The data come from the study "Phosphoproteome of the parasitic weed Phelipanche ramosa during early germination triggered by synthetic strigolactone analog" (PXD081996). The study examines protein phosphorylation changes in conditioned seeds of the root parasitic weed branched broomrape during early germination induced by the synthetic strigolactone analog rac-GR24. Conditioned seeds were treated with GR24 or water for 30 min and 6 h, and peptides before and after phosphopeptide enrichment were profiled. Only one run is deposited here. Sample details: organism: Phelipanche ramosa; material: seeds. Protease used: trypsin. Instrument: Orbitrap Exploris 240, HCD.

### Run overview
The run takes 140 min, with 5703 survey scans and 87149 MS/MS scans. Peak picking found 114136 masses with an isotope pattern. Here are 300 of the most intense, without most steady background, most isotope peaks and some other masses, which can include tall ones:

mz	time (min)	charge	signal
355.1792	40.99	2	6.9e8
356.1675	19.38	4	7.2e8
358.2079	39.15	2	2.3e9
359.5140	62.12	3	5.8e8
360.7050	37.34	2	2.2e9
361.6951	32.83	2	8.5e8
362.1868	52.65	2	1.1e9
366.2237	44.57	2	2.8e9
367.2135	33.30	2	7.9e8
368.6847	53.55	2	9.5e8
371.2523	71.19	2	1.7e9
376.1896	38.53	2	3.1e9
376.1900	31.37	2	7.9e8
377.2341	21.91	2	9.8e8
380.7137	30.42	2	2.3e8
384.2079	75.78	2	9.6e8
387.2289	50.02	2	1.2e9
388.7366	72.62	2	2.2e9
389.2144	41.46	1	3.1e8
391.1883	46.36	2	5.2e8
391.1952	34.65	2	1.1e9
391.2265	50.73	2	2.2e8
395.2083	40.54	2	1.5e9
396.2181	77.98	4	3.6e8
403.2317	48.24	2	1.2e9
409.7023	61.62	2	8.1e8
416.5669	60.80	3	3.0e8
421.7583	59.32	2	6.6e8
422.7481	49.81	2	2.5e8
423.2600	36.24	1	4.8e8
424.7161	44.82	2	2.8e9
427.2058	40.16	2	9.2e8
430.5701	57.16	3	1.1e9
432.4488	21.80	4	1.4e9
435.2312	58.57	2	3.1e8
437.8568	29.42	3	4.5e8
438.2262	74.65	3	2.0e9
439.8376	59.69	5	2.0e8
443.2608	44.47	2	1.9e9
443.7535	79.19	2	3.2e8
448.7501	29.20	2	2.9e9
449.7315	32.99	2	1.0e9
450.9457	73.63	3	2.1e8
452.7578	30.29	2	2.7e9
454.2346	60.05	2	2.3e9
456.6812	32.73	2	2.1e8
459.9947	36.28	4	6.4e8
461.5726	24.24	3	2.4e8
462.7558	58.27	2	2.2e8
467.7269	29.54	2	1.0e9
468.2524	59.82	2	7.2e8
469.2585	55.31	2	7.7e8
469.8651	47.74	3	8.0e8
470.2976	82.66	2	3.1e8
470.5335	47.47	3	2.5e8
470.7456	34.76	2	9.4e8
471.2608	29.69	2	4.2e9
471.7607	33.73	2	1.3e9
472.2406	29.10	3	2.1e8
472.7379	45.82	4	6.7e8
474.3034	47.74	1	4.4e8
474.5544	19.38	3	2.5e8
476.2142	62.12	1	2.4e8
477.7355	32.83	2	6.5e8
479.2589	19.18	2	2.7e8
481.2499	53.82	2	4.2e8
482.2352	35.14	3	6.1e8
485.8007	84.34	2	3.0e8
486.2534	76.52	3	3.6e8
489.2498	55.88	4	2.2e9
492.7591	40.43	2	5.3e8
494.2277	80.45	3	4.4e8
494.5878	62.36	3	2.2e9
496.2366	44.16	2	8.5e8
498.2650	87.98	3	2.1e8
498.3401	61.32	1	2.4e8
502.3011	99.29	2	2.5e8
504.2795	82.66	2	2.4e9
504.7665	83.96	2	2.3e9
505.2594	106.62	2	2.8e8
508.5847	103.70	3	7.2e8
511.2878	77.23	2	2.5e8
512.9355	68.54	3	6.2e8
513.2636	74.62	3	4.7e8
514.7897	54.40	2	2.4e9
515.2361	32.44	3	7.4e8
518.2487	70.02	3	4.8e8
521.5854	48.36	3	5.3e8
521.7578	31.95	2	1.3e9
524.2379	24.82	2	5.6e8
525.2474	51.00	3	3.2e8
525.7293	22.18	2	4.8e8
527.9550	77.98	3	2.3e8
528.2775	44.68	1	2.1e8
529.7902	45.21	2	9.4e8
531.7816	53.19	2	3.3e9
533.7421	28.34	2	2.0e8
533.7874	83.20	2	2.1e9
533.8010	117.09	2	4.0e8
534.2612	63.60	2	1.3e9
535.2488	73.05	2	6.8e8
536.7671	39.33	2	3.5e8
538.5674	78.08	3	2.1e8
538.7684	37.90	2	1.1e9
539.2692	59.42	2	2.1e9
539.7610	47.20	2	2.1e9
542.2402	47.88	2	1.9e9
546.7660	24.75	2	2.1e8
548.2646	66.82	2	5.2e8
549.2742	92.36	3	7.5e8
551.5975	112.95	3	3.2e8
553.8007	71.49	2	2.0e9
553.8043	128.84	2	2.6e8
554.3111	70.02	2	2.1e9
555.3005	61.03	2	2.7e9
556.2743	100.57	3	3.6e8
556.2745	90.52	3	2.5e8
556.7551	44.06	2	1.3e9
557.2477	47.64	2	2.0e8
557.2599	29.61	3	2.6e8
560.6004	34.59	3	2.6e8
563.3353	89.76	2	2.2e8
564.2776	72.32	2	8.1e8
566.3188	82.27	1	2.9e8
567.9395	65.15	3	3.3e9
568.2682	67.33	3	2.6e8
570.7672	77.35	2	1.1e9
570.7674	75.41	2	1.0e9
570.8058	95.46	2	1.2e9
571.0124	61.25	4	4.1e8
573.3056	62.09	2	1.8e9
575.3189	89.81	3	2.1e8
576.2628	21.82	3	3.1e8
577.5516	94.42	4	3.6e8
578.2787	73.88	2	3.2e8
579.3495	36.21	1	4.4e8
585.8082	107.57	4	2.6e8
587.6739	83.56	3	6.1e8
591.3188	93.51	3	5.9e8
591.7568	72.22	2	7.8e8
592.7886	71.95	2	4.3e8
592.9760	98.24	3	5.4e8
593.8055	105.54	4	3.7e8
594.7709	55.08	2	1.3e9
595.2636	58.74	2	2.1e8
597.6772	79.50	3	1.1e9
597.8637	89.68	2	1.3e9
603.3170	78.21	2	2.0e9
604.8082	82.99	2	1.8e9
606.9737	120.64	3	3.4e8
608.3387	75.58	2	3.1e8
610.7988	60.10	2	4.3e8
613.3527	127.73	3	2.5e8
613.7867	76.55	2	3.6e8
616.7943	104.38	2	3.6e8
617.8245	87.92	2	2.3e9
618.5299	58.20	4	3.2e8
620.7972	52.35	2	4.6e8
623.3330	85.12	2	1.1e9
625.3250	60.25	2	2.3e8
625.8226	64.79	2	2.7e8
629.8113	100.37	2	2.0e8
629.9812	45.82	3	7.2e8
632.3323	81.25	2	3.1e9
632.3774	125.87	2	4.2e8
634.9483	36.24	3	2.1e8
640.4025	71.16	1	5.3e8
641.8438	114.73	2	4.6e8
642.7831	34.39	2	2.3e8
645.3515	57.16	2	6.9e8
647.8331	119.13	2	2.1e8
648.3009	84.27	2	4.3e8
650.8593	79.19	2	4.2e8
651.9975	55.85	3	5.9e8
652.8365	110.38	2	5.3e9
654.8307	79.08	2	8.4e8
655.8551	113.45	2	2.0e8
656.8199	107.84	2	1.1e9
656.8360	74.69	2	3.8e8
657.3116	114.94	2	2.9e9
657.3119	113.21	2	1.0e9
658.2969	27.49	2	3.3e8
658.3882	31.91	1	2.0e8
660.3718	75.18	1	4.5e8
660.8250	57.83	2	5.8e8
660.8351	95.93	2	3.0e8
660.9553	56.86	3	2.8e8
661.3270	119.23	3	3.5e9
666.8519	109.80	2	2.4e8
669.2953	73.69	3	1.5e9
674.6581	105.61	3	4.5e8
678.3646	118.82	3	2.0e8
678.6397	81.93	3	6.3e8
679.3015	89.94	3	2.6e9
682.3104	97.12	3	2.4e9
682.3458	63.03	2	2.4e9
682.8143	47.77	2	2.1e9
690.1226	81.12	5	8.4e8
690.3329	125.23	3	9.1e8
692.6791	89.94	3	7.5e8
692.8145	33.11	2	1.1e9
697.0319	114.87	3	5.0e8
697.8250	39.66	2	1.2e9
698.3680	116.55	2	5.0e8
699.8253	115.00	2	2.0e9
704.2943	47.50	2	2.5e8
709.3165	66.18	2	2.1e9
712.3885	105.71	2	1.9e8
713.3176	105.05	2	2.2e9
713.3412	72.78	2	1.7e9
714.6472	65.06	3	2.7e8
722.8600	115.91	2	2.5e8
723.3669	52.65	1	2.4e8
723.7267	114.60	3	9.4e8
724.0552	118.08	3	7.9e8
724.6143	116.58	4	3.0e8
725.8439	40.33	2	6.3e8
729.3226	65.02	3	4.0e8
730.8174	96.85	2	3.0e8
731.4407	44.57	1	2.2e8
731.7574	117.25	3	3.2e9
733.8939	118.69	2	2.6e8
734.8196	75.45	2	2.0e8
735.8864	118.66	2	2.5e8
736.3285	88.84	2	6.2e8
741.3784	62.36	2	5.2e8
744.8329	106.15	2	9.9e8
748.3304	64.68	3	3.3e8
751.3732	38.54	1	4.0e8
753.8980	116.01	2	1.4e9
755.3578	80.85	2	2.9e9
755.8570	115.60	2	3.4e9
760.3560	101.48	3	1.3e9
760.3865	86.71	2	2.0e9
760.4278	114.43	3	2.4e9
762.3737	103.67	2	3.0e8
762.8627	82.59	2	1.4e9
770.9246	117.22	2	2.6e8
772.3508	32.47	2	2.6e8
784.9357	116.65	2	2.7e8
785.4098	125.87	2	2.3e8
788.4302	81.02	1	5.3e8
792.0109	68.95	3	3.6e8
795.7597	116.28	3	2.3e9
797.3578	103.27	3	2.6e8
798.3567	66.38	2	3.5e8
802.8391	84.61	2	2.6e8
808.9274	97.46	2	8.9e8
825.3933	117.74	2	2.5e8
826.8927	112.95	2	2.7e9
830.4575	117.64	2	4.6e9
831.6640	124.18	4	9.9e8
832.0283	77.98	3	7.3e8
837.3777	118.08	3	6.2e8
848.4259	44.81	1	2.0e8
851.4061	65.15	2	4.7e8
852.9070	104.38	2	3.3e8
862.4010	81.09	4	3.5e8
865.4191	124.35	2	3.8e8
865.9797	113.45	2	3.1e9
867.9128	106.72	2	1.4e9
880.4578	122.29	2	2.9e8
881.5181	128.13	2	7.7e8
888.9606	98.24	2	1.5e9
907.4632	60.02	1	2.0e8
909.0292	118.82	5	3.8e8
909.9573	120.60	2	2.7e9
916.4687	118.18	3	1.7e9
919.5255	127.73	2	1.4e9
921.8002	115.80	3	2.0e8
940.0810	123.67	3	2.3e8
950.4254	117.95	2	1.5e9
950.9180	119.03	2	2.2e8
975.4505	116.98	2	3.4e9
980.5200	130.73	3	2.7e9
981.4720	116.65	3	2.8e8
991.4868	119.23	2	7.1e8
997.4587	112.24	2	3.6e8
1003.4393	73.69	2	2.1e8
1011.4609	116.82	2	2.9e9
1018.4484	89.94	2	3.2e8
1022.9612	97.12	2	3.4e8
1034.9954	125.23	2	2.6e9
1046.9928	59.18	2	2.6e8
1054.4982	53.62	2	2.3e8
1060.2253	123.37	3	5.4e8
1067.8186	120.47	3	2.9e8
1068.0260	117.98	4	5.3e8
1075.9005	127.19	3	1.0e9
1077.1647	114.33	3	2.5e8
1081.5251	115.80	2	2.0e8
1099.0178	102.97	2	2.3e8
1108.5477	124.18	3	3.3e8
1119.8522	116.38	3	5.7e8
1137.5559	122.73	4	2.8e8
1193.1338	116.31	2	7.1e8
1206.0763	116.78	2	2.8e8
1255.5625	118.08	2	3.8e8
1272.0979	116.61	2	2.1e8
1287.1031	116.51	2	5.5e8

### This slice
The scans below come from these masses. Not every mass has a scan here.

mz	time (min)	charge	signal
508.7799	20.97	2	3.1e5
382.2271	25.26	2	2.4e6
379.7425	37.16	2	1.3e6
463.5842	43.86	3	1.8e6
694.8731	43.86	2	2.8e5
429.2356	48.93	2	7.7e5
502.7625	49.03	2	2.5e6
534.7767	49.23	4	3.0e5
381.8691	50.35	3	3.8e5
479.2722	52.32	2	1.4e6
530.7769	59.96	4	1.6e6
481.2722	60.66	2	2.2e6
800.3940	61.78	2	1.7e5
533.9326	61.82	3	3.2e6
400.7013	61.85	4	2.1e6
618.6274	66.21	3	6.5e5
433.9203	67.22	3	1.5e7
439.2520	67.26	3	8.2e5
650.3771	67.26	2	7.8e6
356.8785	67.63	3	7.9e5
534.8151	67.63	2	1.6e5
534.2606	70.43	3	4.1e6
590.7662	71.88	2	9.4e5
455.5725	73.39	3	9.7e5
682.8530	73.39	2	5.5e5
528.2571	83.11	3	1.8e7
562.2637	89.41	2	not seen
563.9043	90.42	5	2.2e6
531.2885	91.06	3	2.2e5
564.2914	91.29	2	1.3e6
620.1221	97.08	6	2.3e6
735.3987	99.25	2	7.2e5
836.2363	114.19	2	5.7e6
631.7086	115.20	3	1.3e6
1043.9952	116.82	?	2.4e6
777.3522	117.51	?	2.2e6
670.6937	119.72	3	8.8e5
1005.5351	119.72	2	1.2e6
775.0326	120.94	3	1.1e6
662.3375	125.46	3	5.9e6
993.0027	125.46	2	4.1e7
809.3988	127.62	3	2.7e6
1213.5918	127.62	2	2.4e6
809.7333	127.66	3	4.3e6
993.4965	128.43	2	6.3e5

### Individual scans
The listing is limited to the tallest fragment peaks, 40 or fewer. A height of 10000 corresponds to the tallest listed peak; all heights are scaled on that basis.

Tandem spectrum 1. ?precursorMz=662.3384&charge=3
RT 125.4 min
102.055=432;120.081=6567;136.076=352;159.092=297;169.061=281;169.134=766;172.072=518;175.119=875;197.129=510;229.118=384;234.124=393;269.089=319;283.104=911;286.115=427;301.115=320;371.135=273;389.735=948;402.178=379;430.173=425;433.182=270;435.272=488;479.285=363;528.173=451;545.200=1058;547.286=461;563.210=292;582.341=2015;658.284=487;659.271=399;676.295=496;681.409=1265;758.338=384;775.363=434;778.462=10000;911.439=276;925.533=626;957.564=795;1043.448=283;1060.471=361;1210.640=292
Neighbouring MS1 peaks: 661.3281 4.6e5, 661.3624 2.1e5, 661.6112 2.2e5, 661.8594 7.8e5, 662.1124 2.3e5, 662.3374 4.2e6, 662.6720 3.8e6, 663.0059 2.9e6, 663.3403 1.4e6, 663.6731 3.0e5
Assigned peaks: 175.119: y1 +R; 435.272: y3 +FI; 582.341: y4 +F; 681.409: y5 +V; 778.462: y6 +P; 389.735: y6^2+; 925.533: y7 +F; 1210.640: y10 +GNN; 301.115: b3 +EGN; 563.210: b5 +FD; 676.295: b6 +L; 775.363: b7 +V; 1060.471: b10 +GNN; 169.061: b2-H2O; 283.104: b3-H2O; 430.173: b4-H2O; 545.200: b5-H2O; 658.284: b6-H2O; 659.271: b6-NH3; 758.338: b7-NH3; 1043.448: b10-NH3; 102.055: a1; 169.134: internal PV-CO; 172.072: internal GN; 197.129: internal PV; 229.118: internal DL; 286.115: internal GNN; 433.182: internal GNNF; 120.081: imm. F
Call: EGNFDLVGNNFPVFFIR - 0.99

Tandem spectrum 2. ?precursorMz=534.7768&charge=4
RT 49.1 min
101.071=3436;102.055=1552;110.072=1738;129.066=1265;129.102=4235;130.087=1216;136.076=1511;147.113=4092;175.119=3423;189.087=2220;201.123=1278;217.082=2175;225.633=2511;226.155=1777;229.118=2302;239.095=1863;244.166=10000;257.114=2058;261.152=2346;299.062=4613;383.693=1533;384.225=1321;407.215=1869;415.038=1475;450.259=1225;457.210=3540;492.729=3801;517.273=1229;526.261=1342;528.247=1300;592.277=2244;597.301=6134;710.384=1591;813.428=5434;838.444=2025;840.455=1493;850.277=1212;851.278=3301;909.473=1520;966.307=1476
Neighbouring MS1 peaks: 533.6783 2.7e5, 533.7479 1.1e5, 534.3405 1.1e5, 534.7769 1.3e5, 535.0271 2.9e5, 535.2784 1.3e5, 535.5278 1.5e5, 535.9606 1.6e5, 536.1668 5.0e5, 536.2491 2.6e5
Assigned peaks: 147.113: y1 +K; 244.166: y2 +P; 840.455: y7; 450.259: b4; 225.633: b4^2+; 261.152: b5^2+ +A; 383.693: b8^2+ +MGG; 457.210: b9^2+ +M(ox); 492.729: b10^2+ +A; 528.247: b11^2+ +A; 592.277: b12^2+ +Q; 129.102: y1-H2O; 130.087: y1-NH3; 226.155: y2-H2O; 384.225: internal AAQI; 597.301: internal PIRDD; 101.071: imm. Q; 110.072: imm. H
Call: RGVHAMGGM(ox)AAQIPIRDDPK - 0.85; else RGVHAM(ox)GGMAAQIPIRDDPK - 0.10

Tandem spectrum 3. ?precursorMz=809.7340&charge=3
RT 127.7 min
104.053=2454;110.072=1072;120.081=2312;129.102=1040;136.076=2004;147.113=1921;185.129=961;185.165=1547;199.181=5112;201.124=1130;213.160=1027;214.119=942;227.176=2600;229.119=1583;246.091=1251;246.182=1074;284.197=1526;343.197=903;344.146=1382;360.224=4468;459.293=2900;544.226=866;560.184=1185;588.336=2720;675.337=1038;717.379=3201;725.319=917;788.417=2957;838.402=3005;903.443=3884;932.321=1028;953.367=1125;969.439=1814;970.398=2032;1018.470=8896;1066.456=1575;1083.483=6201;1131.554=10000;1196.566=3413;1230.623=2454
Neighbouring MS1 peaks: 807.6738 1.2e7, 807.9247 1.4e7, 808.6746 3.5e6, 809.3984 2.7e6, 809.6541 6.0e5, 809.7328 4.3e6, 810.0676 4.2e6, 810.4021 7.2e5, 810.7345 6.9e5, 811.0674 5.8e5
Assigned peaks: 147.113: y1 +K; 246.182: y2 +V; 360.224: y3 +N; 459.293: y4 +V; 588.336: y5 +E; 717.379: y6 +E; 788.417: y7 +A; 903.443: y8 +D; 1018.470: y9 +D; 1131.554: y10 +L; 1230.623: y11 +V; 227.176: b2 +II; 284.197: b3 +G; 675.337: b6 +FDE; 838.402: b7 +Y; 969.439: b8 +M; 1083.483: b9 +N; 1196.566: b10 +L; 129.102: y1-H2O; 343.197: y3-NH3; 1066.456: b9-NH3; 199.181: a2; 185.165: internal LV-CO; 201.124: internal LD-CO; 213.160: internal LV; 214.119: internal VN; 229.119: internal LD; 246.091: internal MN; 344.146: internal LDD; 104.053: imm. M; 120.081: imm. F; 136.076: imm. Y
Call: IIGFDEYMNLVLDDAEEVNVK isolated at M+1 - 0.99

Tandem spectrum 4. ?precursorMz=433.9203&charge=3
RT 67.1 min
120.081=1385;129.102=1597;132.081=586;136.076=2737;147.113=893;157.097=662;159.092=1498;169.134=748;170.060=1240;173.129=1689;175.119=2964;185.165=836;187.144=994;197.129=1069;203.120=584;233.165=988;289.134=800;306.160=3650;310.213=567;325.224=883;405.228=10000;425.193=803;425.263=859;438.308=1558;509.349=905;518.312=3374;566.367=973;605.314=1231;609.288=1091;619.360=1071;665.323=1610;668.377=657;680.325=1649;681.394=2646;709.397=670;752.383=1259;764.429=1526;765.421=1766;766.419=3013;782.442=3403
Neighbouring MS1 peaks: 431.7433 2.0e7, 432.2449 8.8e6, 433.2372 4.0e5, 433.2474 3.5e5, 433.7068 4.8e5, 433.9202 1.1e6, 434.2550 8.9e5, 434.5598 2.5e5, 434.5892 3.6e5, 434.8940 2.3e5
Assigned peaks: 175.119: y1 +R; 306.160: y2 +M; 405.228: y3 +V; 203.120: y3^2+; 518.312: y4 +L; 619.360: y5 +T; 325.224: b3 +KPV; 438.308: b4 +I; 509.349: b5 +A; 566.367: b6 +G; 681.394: b7 +D; 782.442: b8 +T; 289.134: y2-NH3; 764.429: b8-H2O; 765.421: b8-NH3; 169.134: internal PV-CO; 197.129: internal PV; 310.213: internal PVI
Call: KPVIAGDTLVMR - 0.99

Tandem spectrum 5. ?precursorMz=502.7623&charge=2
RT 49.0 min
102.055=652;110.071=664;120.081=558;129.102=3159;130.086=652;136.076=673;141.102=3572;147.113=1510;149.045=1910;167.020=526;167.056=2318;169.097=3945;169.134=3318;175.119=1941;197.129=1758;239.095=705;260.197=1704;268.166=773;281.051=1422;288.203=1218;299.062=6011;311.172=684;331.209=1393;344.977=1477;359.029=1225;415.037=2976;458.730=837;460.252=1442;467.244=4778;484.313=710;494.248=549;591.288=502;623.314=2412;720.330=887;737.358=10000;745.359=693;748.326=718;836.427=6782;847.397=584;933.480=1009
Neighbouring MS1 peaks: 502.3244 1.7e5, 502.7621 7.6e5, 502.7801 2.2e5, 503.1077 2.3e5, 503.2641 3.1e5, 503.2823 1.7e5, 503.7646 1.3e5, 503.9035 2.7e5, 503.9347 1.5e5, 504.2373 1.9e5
Assigned peaks: 175.119: y1 +R; 331.209: y3 +GV; 460.252: y4 +E; 623.314: y5 +Y; 737.358: y6 +N; 836.427: y7 +V; 933.480: y8 +P; 467.244: y8^2+; 169.097: b2 +AP; 268.166: b3 +V; 720.330: y6-NH3; 458.730: y8-NH3^2+; 141.102: a2; 494.248: precursor-NH3^2+; 169.134: internal PV-CO; 197.129: internal PV; 311.172: internal PVN; 102.055: imm. E; 136.076: imm. Y
Call: APVNYEGVR - 0.99

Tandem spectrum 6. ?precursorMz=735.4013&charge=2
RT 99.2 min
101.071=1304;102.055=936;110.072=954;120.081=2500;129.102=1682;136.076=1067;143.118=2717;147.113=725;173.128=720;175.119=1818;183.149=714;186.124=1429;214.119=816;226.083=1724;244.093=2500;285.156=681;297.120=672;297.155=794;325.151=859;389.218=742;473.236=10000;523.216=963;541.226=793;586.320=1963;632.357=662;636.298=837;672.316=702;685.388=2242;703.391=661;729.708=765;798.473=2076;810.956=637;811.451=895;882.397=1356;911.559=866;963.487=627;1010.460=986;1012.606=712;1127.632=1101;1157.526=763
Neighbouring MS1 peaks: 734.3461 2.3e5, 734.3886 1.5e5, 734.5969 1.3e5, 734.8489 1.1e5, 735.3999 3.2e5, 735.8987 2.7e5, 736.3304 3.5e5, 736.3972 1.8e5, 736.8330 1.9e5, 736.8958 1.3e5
Assigned peaks: 147.113: y1 +K; 473.236: y4 +PND; 586.320: y5 +I; 685.388: y6 +V; 798.473: y7 +I; 911.559: y8 +L; 1012.606: y9 +T; 1127.632: y10 +D; 244.093: b2 +EN; 672.316: b6; 129.102: y1-H2O; 226.083: b2-H2O; 325.151: b3-H2O; 541.226: b5-H2O; 102.055: a1; 186.124: internal NV-CO; 214.119: internal NV
Call: ENVDTLIVIPNDK - 0.90

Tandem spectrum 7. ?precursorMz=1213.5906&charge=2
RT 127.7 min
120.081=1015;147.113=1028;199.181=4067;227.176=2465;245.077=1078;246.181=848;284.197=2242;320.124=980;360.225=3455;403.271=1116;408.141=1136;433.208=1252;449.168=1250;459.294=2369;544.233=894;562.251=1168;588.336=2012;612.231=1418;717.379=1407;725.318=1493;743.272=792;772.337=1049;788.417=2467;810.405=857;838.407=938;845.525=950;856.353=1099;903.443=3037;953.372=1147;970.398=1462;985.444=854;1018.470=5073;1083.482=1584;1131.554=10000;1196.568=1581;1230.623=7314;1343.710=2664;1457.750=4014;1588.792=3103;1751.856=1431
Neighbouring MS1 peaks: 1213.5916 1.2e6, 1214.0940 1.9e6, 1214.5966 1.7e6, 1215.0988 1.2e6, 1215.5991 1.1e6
Assigned peaks: 147.113: y1 +K; 246.181: y2 +V; 360.225: y3 +N; 459.294: y4 +V; 588.336: y5 +E; 717.379: y6 +E; 788.417: y7 +A; 903.443: y8 +D; 1018.470: y9 +D; 1131.554: y10 +L; 1230.623: y11 +V; 1343.710: y12 +L; 1457.750: y13 +N; 1588.792: y14 +M; 1751.856: y15 +Y; 227.176: b2 +II; 284.197: b3 +G; 838.407: b7; 1083.482: b9 +MN; 1196.568: b10 +L; 199.181: a2; 810.405: a7; 245.077: internal DE; 320.124: internal GFD; 408.141: internal DEY; 433.208: internal IGFD; 449.168: internal GFDE; 120.081: imm. F
Call: IIGFDEYMNLVLDDAEEVNVK - 0.99

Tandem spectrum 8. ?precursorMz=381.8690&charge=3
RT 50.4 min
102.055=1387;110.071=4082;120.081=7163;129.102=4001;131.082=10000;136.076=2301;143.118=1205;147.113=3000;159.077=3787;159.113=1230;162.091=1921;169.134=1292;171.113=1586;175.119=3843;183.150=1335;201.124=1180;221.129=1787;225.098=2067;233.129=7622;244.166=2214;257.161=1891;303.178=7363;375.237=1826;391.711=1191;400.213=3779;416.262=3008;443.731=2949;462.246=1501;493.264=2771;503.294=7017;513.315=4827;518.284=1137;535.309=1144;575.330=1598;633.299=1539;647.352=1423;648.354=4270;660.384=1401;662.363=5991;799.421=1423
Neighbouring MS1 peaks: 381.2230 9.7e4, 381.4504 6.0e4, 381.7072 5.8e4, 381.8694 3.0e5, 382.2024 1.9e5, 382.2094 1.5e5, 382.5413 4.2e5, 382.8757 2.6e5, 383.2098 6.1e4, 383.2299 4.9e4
Assigned peaks: 175.119: y1 +R; 462.246: y3 +TW; 575.330: y4 +I; 662.363: y5 +S; 799.421: y6 +H; 400.213: y6^2+; 443.731: y7^2+ +S; 493.264: y8^2+ +V; 159.077: b2 +SA; 131.082: a2; 110.071: imm. H
Call: SAVSHSITWR - 0.99

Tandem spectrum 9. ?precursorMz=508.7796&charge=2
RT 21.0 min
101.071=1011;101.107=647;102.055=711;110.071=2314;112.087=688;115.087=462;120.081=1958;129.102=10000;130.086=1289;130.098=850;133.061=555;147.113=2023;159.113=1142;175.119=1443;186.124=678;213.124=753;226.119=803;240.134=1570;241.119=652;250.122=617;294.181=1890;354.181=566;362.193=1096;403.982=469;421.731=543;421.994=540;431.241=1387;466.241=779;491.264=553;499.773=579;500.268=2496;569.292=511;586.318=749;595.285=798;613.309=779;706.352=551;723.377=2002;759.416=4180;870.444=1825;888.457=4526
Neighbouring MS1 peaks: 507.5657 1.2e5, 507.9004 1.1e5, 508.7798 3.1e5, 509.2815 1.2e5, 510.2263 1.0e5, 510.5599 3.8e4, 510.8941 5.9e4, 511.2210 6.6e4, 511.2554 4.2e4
Assigned peaks: 147.113: y1 +K; 294.181: y2 +F; 431.241: y3 +H; 759.416: y6 +SLQ; 888.457: y7 +E; 586.318: b5; 723.377: b6 +H; 362.193: b6^2+; 870.444: b7 +F; 129.102: y1-H2O; 130.086: y1-NH3; 240.134: b2-H2O; 241.119: b2-NH3; 569.292: b5-NH3; 706.352: b6-NH3; 101.107: a1; 499.773: precursor-H2O^2+; 500.268: precursor-NH3^2+; 466.241: internal SLQH; 101.071: imm. Q; 102.055: imm. E; 110.071: imm. H; 120.081: imm. F
Call: KESLQHFK - 0.70; else KESIQHFK - 0.25

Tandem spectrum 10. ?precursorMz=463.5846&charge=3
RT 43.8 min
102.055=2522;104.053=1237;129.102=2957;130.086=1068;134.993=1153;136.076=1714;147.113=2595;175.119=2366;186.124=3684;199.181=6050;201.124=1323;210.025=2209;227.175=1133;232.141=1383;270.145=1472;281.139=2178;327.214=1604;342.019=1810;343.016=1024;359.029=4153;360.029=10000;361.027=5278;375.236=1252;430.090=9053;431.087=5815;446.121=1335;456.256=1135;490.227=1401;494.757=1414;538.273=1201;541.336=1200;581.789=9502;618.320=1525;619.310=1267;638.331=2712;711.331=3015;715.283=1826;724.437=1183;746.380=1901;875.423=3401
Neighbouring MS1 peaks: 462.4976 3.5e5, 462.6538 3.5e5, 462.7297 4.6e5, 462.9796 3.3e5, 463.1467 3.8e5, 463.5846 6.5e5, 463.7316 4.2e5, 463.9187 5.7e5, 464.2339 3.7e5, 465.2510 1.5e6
Assigned peaks: 175.119: y1 +R; 232.141: y2 +G; 490.227: y4 +EE; 618.320: y5 +K; 746.380: y6 +Q; 875.423: y7 +E; 494.757: y8^2+ +I; 538.273: y9^2+ +S; 581.789: y10^2+ +S; 638.331: y11^2+ +I; 227.175: b2 +II; 199.181: a2; 102.055: imm. E
Call: IISSIEQKEEGR - 0.95

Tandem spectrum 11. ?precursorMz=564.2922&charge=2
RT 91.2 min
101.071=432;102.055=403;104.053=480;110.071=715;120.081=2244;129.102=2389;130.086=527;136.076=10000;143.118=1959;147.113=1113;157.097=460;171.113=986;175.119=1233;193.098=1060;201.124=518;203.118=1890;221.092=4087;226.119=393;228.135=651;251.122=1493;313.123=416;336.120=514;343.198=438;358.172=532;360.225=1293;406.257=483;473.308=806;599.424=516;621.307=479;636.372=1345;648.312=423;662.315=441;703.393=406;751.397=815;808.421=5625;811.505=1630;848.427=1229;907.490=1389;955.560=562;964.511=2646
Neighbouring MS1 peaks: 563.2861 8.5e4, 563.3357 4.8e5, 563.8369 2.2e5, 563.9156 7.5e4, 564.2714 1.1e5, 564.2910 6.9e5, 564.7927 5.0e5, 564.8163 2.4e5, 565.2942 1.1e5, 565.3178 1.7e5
Assigned peaks: 147.113: y1 +K; 360.225: y3 +NV; 473.308: y4 +L; 636.372: y5 +Y; 751.397: y6 +D; 808.421: y7 +G; 907.490: y8 +V; 964.511: y9 +G; 221.092: b2 +YG; 129.102: y1-H2O; 130.086: y1-NH3; 343.198: y3-NH3; 193.098: a2; 157.097: internal GV; 228.135: internal LN; 336.120: internal GDY; 136.076: imm. Y
Call: YGVGDYLNVK - 0.99

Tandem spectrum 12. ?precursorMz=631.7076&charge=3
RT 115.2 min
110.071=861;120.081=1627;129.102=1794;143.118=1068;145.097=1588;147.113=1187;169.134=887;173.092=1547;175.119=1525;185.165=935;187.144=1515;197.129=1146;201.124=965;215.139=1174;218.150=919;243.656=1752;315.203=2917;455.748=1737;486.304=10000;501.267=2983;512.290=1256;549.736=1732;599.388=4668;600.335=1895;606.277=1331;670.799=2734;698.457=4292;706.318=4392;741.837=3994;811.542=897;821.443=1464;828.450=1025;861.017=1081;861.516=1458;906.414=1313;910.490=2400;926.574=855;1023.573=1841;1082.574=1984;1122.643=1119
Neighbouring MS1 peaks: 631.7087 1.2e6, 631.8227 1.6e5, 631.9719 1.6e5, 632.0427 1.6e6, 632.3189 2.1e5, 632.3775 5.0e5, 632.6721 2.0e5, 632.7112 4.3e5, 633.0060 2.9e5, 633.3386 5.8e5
Assigned peaks: 175.119: y1 +R; 486.304: y4 +PTI; 243.656: y4^2+; 599.388: y5 +I; 698.457: y6 +V; 811.542: y7 +I; 926.574: y8 +D; 861.017: y15^2+; 173.092: b2 +AT; 1082.574: b10; 145.097: a2; 861.516: y15^2+ isotope
Call: ATVPLKDELDIVIPTIR - 0.90
Probably co-isolated: TDREDVHMNIEAALTDLVGEPAK [z=4] - 147.113: y1; 218.150: y2; 315.203: y3; 501.267: y5; 600.335: y6; 828.450: y8

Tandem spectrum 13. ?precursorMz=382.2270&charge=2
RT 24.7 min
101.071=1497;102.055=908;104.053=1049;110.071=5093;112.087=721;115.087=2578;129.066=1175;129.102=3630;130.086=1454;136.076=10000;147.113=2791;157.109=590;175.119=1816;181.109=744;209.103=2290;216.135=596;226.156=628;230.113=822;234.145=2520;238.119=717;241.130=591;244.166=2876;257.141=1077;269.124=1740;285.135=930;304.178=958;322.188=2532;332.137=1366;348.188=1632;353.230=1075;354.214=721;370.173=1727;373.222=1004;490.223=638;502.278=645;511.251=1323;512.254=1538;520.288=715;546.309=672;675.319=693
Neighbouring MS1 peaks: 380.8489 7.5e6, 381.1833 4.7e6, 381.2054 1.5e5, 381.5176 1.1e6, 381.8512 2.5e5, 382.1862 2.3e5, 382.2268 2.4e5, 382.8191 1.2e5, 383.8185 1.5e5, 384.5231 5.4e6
Assigned peaks: 147.113: y1 +K; 244.166: y2 +P; 209.103: b2 +HA; 322.188: b3 +I; 520.288: b5 +PT; 129.102: y1-H2O; 130.086: y1-NH3; 226.156: y2-H2O; 304.178: b3-H2O; 502.278: b5-H2O; 181.109: a2; 373.222: precursor-H2O^2+; 110.071: imm. H
Call: HAIPTPK - 0.90

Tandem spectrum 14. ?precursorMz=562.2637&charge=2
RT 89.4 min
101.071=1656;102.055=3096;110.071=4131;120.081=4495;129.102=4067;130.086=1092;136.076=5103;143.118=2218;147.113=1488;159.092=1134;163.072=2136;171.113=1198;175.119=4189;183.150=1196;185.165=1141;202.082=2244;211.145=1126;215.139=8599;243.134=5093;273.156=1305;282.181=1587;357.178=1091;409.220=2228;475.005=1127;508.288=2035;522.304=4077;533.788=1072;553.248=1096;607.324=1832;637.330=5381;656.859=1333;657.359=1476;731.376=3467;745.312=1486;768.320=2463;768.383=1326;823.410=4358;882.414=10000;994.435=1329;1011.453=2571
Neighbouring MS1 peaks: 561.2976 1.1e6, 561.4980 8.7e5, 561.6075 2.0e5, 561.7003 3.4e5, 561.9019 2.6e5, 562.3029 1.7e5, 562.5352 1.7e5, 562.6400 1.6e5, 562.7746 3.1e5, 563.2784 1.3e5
Assigned peaks: no assignments
Call: no peptide assigned

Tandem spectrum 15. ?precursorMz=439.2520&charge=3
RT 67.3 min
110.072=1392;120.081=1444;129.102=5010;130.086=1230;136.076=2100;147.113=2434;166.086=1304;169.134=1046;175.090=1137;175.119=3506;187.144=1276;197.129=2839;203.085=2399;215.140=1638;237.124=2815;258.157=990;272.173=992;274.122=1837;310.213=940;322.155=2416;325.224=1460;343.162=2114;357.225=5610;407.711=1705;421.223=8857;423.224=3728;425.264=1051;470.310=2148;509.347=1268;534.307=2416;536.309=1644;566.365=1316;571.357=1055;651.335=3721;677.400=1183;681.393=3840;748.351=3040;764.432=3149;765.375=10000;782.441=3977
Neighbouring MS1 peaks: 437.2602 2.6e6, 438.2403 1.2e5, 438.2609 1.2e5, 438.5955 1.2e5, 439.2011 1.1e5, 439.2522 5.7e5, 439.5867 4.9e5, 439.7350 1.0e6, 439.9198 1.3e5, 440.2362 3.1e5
Relative to scan 4, the neutral mass is about 16.00 Da heavier. Shared peaks include that scan's b3, b5, b6, b7, b8 and y1. Shifted by that mass: that scan's y2 to 322.155, y3 to 421.223, y4 to 534.307.
Assigned peaks: 175.119: y1 +R; 322.155: y2 +M(ox); 421.223: y3 +V; 534.307: y4 +L; 325.224: b3 +KPV; 509.347: b5 +IA; 566.365: b6 +G; 681.393: b7 +D; 782.441: b8 +T; 258.157: y2-CH4SO; 357.225: y3-CH4SO; 470.310: y4-CH4SO; 571.357: y5-CH4SO; 764.432: b8-H2O; 310.213: internal PVI
Call: KPVIAGDTLVM(ox)R - 0.99

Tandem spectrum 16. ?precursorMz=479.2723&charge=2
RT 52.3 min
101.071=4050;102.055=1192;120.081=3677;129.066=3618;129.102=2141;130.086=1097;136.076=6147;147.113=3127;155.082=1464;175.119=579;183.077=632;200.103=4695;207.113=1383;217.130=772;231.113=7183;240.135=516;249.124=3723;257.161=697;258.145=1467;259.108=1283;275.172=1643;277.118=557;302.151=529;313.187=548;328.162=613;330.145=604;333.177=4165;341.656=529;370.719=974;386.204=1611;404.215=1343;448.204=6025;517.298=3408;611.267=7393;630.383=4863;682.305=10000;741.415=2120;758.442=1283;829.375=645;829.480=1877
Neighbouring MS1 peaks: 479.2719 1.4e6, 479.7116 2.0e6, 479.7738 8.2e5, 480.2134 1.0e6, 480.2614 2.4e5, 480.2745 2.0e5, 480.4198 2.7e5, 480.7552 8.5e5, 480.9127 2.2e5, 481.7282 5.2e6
Assigned peaks: 147.113: y1 +K; 275.172: y2 +Q; 404.215: y3 +E; 517.298: y4 +L; 630.383: y5 +I; 758.442: y6 +Q; 829.480: y7 +A; 129.066: b2 +GA; 200.103: b3 +A; 328.162: b4 +Q; 129.102: y1-H2O; 130.086: y1-NH3; 257.161: y2-H2O; 258.145: y2-NH3; 386.204: y3-H2O; 741.415: y6-NH3; 370.719: y6-H2O^2+; 101.071: a2; 313.187: internal AQI; 102.055: imm. E
Call: GAAQILEQK - 0.99

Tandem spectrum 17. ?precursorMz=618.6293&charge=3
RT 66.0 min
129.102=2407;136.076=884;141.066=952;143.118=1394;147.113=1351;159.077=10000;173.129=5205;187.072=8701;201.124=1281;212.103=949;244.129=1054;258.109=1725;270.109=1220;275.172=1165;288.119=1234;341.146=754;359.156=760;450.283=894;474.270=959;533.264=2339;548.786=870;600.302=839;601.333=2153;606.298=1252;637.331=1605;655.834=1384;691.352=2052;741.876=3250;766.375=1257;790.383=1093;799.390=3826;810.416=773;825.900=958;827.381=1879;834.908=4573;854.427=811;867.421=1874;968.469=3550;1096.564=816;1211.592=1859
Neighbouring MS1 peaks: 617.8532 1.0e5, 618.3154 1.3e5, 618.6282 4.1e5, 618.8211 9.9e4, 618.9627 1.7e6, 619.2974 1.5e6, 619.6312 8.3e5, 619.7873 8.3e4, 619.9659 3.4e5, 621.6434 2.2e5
Assigned peaks: 147.113: y1 +K; 450.283: y3 +FR; 810.416: y7; 827.381: y14^2+; 201.124: b2 +SL; 129.102: y1-H2O; 691.352: y6-H2O; 173.129: a2; 136.076: imm. Y
Call: SLEEDVAYHTSGDFRK - 0.90

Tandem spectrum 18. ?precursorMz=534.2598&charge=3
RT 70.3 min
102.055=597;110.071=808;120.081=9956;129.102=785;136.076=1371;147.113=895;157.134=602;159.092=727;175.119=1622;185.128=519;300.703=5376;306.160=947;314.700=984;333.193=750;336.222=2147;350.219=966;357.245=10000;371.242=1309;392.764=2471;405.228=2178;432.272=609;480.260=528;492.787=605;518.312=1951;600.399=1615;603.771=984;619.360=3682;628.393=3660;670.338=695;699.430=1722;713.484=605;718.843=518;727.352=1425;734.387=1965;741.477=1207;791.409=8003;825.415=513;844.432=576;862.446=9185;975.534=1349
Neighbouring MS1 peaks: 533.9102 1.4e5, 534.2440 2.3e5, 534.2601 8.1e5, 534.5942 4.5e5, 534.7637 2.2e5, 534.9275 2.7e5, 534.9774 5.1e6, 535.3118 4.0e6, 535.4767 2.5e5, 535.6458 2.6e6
Assigned peaks: 147.113: y1 +K; 333.193: y2 +W; 480.260: y3 +F; 727.352: y13^2+; 129.102: y1-H2O; 718.843: y13-NH3^2+; 110.071: imm. H; 120.081: imm. F; 159.092: imm. W
Call: FN(deam)GGGHVNHSIFWK - 0.50; else FNGGGHVN(deam)HSIFWK - 0.15; else something else - 0.35

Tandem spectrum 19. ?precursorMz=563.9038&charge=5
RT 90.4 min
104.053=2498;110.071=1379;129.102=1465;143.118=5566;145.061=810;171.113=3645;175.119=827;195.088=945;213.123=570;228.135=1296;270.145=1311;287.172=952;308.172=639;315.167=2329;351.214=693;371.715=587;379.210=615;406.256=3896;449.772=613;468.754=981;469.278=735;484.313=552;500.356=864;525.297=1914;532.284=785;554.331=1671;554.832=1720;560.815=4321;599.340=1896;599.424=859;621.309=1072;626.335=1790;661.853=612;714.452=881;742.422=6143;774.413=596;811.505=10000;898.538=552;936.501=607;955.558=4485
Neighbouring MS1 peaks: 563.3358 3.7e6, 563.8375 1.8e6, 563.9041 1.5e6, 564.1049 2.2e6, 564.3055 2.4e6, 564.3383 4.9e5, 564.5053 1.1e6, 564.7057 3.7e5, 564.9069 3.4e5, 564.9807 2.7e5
Assigned peaks: 175.119: y1 +R; 532.284: y6; 742.422: y8 +PL; 371.715: y8^2+; 936.501: y10 +GH; 468.754: y10^2+; 525.297: y11^2+ +I; 560.815: y12^2+ +A; 171.113: b1 +(ac)-K; 143.118: a1; 308.172: internal IGH; 379.210: internal AIGH; 104.053: imm. M; 110.071: imm. H
Call: (ac)-KLGLDPEKINVNGGAM(ox)AIGHPLGATGAR - 0.35; else KLGLDPEK(ac)INVNGGAM(ox)AIGHPLGATGAR - 0.30; else K(ac)LGLDPEKINVNGGAM(ox)AIGHPLGATGAR - 0.20; else K(ac)LGLDP(ox)EKINVNGGAMAIGHPLGATGAR - 0.05

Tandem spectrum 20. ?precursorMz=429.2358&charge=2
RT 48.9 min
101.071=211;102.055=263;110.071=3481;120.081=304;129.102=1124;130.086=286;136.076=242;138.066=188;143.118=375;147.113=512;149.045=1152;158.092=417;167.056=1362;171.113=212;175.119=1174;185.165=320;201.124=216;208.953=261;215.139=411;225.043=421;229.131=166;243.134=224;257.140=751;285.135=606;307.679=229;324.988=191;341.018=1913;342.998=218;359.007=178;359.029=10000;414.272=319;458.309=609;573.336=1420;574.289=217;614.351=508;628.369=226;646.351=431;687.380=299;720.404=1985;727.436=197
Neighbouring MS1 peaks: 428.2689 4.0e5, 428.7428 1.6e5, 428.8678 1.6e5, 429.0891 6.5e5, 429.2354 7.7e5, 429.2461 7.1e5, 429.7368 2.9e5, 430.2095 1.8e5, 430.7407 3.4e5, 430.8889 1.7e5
Assigned peaks: 175.119: y1 +R; 458.309: y4 +IVA; 573.336: y5 +D; 720.404: y6 +F; 285.135: b2 +HF; 158.092: y1-NH3; 229.131: y2-NH3; 257.140: a2; 110.071: imm. H; 120.081: imm. F
Call: HFDIVAR - 0.95

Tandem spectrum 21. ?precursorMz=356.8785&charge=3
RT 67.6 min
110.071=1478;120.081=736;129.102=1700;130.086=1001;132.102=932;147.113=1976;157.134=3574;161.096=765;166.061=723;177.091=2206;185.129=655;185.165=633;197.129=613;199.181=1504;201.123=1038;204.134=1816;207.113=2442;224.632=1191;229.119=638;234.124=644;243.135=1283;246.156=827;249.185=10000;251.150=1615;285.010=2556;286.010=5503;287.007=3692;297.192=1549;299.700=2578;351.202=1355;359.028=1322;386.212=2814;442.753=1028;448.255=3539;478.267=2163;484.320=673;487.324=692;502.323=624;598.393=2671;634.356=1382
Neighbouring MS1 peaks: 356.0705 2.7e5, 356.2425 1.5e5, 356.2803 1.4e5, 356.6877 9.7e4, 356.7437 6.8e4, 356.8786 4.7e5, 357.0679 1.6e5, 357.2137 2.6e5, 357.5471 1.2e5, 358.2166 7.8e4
Assigned peaks: 147.113: y1 +K; 204.134: y2 +G; 351.202: y3 +F; 448.255: y4 +P; 224.632: y4^2+; 634.356: y6 +SV; 386.212: y7^2+ +H; 442.753: y8^2+ +L; 185.129: b2 +AL; 129.102: y1-H2O; 130.086: y1-NH3; 157.134: a2; 110.071: imm. H; 120.081: imm. F
Call: ALLHSVPFGK - 0.99

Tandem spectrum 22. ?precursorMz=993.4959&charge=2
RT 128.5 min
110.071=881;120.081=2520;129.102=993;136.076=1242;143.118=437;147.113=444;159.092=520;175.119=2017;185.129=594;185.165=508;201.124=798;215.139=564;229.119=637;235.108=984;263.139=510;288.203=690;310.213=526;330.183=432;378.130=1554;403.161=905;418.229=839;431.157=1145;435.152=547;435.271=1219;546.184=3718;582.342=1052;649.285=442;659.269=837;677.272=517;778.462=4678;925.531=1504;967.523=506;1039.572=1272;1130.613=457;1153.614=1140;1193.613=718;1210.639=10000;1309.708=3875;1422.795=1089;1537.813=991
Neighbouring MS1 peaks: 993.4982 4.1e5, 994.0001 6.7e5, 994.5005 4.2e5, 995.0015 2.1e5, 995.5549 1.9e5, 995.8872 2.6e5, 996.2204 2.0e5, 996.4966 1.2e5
Relative to scan 1, the neutral mass is about 0.98 Da heavier. Recurring here: scan 1's y1, y3, y4, y6, y7 and y10. Moved by the same mass: scan 1's b6 to 677.272.
Assigned peaks: 175.119: y1 +R; 288.203: y2 +I; 435.271: y3 +F; 582.342: y4 +F; 778.462: y6 +PV; 925.531: y7 +F; 1039.572: y8 +N; 1153.614: y9 +N; 1210.639: y10 +G; 1309.708: y11 +V; 1422.795: y12 +L; 1537.813: y13 +D; 677.272: b6; 1193.613: y10-NH3; 431.157: b4-H2O; 546.184: b5-H2O; 659.269: b6-H2O; 649.285: a6; 201.124: internal DL-CO; 229.119: internal DL; 378.130: internal N(deam)FD; 435.152: internal GN(deam)FD; 120.081: imm. F
Call: EGN(deam)FDLVGNNFPVFFIR - 0.95

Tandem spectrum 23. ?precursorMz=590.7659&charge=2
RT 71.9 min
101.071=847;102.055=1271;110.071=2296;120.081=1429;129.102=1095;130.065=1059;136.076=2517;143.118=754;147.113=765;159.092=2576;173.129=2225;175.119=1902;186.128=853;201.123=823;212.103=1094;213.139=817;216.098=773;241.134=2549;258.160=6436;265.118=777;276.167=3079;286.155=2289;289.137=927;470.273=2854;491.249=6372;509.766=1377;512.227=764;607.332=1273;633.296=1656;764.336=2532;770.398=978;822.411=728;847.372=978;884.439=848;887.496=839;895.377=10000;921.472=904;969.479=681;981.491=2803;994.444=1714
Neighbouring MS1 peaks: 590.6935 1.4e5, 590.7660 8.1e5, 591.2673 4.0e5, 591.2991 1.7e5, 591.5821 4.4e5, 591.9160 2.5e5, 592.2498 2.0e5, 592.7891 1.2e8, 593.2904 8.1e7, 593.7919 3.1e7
Assigned peaks: 175.119: y1 +R; 276.167: y2 +T; 633.296: y5 +NQD; 764.336: y6 +M; 895.377: y7 +M; 994.444: y8 +V; 286.155: b2 +WV; 258.160: a2; 101.071: imm. Q; 159.092: imm. W
Call: WVMMNQDTR - 0.99

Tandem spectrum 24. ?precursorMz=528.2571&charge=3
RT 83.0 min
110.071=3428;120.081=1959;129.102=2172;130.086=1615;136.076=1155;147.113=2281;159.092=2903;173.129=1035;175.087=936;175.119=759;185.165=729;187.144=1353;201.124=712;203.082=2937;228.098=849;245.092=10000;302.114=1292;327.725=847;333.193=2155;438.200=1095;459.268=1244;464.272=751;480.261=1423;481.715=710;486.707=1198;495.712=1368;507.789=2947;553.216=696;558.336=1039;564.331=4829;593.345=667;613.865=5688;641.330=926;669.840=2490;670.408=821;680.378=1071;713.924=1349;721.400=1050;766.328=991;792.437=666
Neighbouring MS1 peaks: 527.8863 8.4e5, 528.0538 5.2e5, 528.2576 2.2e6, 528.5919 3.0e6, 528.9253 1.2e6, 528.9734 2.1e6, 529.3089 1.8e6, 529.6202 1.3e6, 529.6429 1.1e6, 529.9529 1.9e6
Assigned peaks: 147.113: y1 +K; 333.193: y2 +W; 480.261: y3 +F; 593.345: y4 +I; 680.378: y5 +S; 641.330: y11^2+; 669.840: y12^2+ +G; 245.092: b2 +FN(-nh3); 302.114: b3 +G; 553.216: b6 +GGH; 766.328: b8 +VN; 495.712: b10^2+ +HS; 129.102: y1-H2O; 130.086: y1-NH3; 486.707: b10-H2O^2+; 173.129: internal SI-CO; 201.124: internal SI; 110.071: imm. H; 120.081: imm. F; 159.092: imm. W
Call: FN(-nh3)GGGHVNHSIFWK - 0.75; else something else - 0.25

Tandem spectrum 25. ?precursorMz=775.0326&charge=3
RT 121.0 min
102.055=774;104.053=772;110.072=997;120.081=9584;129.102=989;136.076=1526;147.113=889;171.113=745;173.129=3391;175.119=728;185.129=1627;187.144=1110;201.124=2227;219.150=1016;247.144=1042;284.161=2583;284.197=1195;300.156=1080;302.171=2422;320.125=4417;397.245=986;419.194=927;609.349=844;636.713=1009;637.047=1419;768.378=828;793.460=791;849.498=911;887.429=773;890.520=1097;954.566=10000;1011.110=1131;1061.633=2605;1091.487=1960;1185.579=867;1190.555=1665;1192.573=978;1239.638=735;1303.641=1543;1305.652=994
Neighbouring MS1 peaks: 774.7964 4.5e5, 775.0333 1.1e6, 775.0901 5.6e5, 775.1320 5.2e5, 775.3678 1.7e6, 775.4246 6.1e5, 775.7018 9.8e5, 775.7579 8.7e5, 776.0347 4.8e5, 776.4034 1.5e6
Assigned peaks: 147.113: y1 +K; 1091.487: y9; 1190.555: y10 +V; 1303.641: y11 +L; 887.429: y17^2+; 320.125: b3 +DGF; 419.194: b4 +V; 129.102: y1-H2O; 1239.638: y11-CH4SO; 102.055: imm. E; 104.053: imm. M; 110.072: imm. H; 120.081: imm. F
Call: DGFVMGEGAGVLVM(ox)ESLEHAMK - 0.45; else DGFVMGEGAGVLVMESLEHAM(ox)K - 0.45

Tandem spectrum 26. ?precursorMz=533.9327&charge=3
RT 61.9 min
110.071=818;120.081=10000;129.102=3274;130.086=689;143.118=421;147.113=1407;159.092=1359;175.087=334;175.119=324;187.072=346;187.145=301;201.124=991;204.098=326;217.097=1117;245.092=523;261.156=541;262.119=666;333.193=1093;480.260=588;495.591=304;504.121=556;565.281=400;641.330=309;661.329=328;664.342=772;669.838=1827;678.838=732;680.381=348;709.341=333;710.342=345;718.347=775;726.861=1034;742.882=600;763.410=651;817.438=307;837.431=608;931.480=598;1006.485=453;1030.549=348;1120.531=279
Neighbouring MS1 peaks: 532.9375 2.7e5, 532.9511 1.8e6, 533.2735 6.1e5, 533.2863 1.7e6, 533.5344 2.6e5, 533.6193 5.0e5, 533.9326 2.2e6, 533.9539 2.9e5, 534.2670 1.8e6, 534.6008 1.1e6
Assigned peaks: 147.113: y1 +K; 333.193: y2 +W; 480.260: y3 +F; 680.381: y5 +SI; 817.438: y6 +H; 931.480: y7 +N; 1030.549: y8 +V; 641.330: y11^2+ +GGH; 669.838: y12^2+ +G; 726.861: y13^2+ +N; 262.119: b2 +FN; 1120.531: b11; 129.102: y1-H2O; 130.086: y1-NH3; 661.329: y12-NH3^2+; 245.092: b2-NH3; 201.124: internal SI; 110.071: imm. H; 120.081: imm. F; 159.092: imm. W
Call: FNGGGHVNHSIFWK - 0.99

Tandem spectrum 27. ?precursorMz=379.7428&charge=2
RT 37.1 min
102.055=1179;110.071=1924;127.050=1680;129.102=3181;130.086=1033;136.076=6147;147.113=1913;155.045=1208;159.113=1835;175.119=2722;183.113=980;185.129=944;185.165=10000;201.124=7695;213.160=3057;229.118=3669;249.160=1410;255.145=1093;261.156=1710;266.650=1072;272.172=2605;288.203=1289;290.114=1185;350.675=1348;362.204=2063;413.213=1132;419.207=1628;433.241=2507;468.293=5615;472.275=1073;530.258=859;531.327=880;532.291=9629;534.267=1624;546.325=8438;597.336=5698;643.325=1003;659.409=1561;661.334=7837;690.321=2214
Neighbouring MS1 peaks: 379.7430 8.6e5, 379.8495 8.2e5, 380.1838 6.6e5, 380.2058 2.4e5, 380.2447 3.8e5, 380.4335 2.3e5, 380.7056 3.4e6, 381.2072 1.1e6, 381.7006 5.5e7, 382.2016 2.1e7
Assigned peaks: 147.113: y1 +K; 261.156: y2 +N; 362.204: y3 +T; 433.241: y4 +A; 546.325: y5 +L; 659.409: y6 +I; 213.160: b2 +VI; 129.102: y1-H2O; 130.086: y1-NH3; 185.165: a2
Call: VILATNK - 0.95

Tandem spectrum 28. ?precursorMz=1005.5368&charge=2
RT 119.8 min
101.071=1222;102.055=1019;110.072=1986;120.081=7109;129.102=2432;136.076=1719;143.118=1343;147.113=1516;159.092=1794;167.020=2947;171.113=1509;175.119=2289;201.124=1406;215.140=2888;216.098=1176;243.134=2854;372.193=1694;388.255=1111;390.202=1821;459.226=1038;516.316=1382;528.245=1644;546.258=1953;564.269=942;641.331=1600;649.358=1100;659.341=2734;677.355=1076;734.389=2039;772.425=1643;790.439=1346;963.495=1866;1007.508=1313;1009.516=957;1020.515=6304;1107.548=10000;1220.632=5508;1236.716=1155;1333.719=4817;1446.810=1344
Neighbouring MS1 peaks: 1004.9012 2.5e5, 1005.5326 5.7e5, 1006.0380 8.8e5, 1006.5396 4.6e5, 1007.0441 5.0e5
Assigned peaks: 147.113: y1 +K; 388.255: y3 +QL; 516.316: y4 +Q; 734.389: y6 +SM; 1107.548: y11; 1220.632: y12 +L; 1333.719: y13 +L; 1446.810: y14 +I; 243.134: b2 +EL; 390.202: b3 +F; 564.269: b5 +SS; 677.355: b6 +I; 790.439: b7 +L; 129.102: y1-H2O; 372.193: b3-H2O; 459.226: b4-H2O; 546.258: b5-H2O; 659.341: b6-H2O; 772.425: b7-H2O; 102.055: a1; 215.140: a2; 649.358: a6; 201.124: internal SI; 216.098: internal GGT; 101.071: imm. Q; 120.081: imm. F
Call: ELFSSILLAGGTSSMQQLK - 0.99

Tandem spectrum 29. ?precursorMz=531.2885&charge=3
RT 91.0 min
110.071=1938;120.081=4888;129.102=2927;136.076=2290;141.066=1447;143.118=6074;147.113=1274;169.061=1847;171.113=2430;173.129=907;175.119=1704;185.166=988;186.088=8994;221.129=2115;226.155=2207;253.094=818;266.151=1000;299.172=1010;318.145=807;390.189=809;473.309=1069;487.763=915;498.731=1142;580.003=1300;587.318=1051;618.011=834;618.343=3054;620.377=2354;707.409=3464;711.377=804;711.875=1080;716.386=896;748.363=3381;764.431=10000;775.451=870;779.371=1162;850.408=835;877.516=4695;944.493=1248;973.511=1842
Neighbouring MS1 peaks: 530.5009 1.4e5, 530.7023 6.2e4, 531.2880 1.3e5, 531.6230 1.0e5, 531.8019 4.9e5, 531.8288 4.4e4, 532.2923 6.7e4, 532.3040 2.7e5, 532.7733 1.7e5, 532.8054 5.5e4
Assigned peaks: 147.113: y1 +K; 748.363: y8; 973.511: y10 +PK; 587.318: y12^2+ +SL; 711.377: y14^2+ +FT; 171.113: b2 +GI; 129.102: y1-H2O; 143.118: a2; 120.081: imm. F; 711.875: y14^2+ isotope
Call: GIFTSLPKPGGGEFGK - 0.90

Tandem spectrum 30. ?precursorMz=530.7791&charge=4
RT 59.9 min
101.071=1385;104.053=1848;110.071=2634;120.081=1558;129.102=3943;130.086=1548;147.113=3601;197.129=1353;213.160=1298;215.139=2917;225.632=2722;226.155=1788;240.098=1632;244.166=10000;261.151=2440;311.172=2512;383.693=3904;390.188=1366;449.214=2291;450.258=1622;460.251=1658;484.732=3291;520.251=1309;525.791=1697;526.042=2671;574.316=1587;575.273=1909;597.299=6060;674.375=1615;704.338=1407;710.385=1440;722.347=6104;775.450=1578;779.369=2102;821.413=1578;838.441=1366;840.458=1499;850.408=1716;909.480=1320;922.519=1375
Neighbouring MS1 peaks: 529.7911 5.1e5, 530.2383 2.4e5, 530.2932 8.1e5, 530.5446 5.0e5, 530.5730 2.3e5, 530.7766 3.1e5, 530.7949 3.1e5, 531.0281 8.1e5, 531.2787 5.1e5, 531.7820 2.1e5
Relative to scan 2, this peptide measures about 15.99 Da lighter. Shared peaks include that scan's b4, b4^2+, b5^2+, b8^2+, y1, y2 and y7. Shifted by that mass, divided by the ion's charge: that scan's b9^2+ to 449.214, b10^2+ to 484.732, b11^2+ to 520.251.
Assigned peaks: 147.113: y1 +K; 244.166: y2 +P; 840.458: y7; 450.258: b4; 225.632: b4^2+; 261.151: b5^2+ +A; 383.693: b8^2+ +MGG; 449.214: b9^2+ +M; 484.732: b10^2+ +A; 520.251: b11^2+ +A; 129.102: y1-H2O; 130.086: y1-NH3; 226.155: y2-H2O; 575.273: b12-H2O^2+; 597.299: internal PIRDD; 101.071: imm. Q; 104.053: imm. M; 110.071: imm. H
Call: RGVHAMGGMAAQIPIRDDPK - 0.90

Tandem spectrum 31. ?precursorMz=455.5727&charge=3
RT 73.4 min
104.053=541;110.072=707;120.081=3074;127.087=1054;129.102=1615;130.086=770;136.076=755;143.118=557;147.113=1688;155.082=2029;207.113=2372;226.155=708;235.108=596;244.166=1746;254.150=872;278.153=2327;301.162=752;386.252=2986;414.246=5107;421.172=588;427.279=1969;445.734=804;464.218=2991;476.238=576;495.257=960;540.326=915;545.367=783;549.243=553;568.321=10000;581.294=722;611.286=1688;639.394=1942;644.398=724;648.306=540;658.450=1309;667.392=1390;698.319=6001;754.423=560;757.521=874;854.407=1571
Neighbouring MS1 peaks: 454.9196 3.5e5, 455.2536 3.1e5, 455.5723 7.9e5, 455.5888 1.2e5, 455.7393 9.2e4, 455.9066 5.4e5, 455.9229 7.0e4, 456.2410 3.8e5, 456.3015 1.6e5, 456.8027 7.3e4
Assigned peaks: 147.113: y1 +K; 278.153: y2 +M; 464.218: y4 +GE; 611.286: y5 +F; 698.319: y6 +S; 854.407: y8 +GV; 476.238: y9^2+ +P; 301.162: b3 +RGS; 414.246: b4 +I; 568.321: b6 +PG; 667.392: b7 +V; 754.423: b8 +S; 129.102: y1-H2O; 130.086: y1-NH3; 386.252: a4; 540.326: a6; 639.394: a7; 127.087: internal PG-CO; 155.082: internal PG; 207.113: internal SF-CO; 235.108: internal SF; 254.150: internal PGV; 421.172: internal SFGE; 104.053: imm. M; 120.081: imm. F
Call: RGSIPGVSFGEMK - 0.99

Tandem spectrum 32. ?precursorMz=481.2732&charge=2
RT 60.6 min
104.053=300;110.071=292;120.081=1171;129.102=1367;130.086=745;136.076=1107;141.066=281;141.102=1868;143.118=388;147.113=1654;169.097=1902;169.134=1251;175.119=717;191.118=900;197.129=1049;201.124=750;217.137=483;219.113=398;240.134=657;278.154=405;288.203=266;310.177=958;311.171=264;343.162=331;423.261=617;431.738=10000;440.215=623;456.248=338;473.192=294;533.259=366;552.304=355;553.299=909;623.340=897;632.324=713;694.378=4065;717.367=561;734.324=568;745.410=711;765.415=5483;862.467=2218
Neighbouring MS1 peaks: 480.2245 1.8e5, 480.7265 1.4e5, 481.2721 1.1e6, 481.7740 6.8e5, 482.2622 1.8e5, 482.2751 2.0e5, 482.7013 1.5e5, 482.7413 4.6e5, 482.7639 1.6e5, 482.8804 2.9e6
Assigned peaks: 147.113: y1 +K; 310.177: y2 +Y; 423.261: y3 +L; 552.304: y4 +E; 623.340: y5 +A; 694.378: y6 +A; 765.415: y7 +A; 862.467: y8 +P; 431.738: y8^2+; 197.129: b2 +VP; 129.102: y1-H2O; 130.086: y1-NH3; 169.134: a2; 141.102: internal PA-CO; 169.097: internal PA; 240.134: internal PAA; 311.171: internal PAAA; 343.162: internal AAAE; 440.215: internal PAAAE; 553.299: internal PAAAEL; 136.076: imm. Y
Call: VPAAAELYK - 0.99

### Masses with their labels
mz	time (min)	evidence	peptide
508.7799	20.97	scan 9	KESLQHFK (I or L uncertain)
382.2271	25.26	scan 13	HAIPTPK
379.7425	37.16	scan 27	VILATNK
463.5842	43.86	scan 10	IISSIEQKEEGR
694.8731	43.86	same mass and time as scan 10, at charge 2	IISSIEQKEEGR
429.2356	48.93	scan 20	HFDIVAR
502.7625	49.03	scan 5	APVNYEGVR
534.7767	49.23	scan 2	RGVHAMGGM(ox)AAQIPIRDDPK (site uncertain)
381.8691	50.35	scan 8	SAVSHSITWR
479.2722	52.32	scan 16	GAAQILEQK
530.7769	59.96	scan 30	RGVHAMGGMAAQIPIRDDPK
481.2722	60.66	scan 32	VPAAAELYK
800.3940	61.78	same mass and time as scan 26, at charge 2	FNGGGHVNHSIFWK
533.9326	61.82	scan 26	FNGGGHVNHSIFWK
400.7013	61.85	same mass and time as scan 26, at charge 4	FNGGGHVNHSIFWK
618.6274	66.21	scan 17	SLEEDVAYHTSGDFRK
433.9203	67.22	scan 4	KPVIAGDTLVMR
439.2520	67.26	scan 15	KPVIAGDTLVM(ox)R
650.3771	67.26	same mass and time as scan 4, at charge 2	KPVIAGDTLVMR
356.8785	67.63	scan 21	ALLHSVPFGK
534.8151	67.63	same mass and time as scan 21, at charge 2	ALLHSVPFGK
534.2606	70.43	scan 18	FN(deam)GGGHVNHSIFWK (uncertain)
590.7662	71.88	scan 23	WVMMNQDTR
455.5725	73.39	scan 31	RGSIPGVSFGEMK
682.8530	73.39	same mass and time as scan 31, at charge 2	RGSIPGVSFGEMK
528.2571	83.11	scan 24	FN(-nh3)GGGHVNHSIFWK (uncertain)
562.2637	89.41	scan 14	unassigned
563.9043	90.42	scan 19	(ac)-KLGLDPEKINVNGGAM(ox)AIGHPLGATGAR (site uncertain)
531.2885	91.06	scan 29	GIFTSLPKPGGGEFGK
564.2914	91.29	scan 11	YGVGDYLNVK
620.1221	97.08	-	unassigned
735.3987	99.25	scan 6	ENVDTLIVIPNDK
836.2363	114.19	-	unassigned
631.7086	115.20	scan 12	ATVPLKDELDIVIPTIR
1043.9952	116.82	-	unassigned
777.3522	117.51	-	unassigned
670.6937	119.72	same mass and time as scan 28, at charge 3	ELFSSILLAGGTSSMQQLK
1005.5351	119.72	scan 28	ELFSSILLAGGTSSMQQLK
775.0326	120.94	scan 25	DGFVMGEGAGVLVM(ox)ESLEHAMK (site uncertain)
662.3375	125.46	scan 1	EGNFDLVGNNFPVFFIR
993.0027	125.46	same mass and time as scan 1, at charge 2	EGNFDLVGNNFPVFFIR
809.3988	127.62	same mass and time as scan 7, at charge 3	IIGFDEYMNLVLDDAEEVNVK
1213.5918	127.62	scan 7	IIGFDEYMNLVLDDAEEVNVK
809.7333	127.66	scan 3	IIGFDEYMNLVLDDAEEVNVK isolated at M+1
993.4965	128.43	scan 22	EGN(deam)FDLVGNNFPVFFIR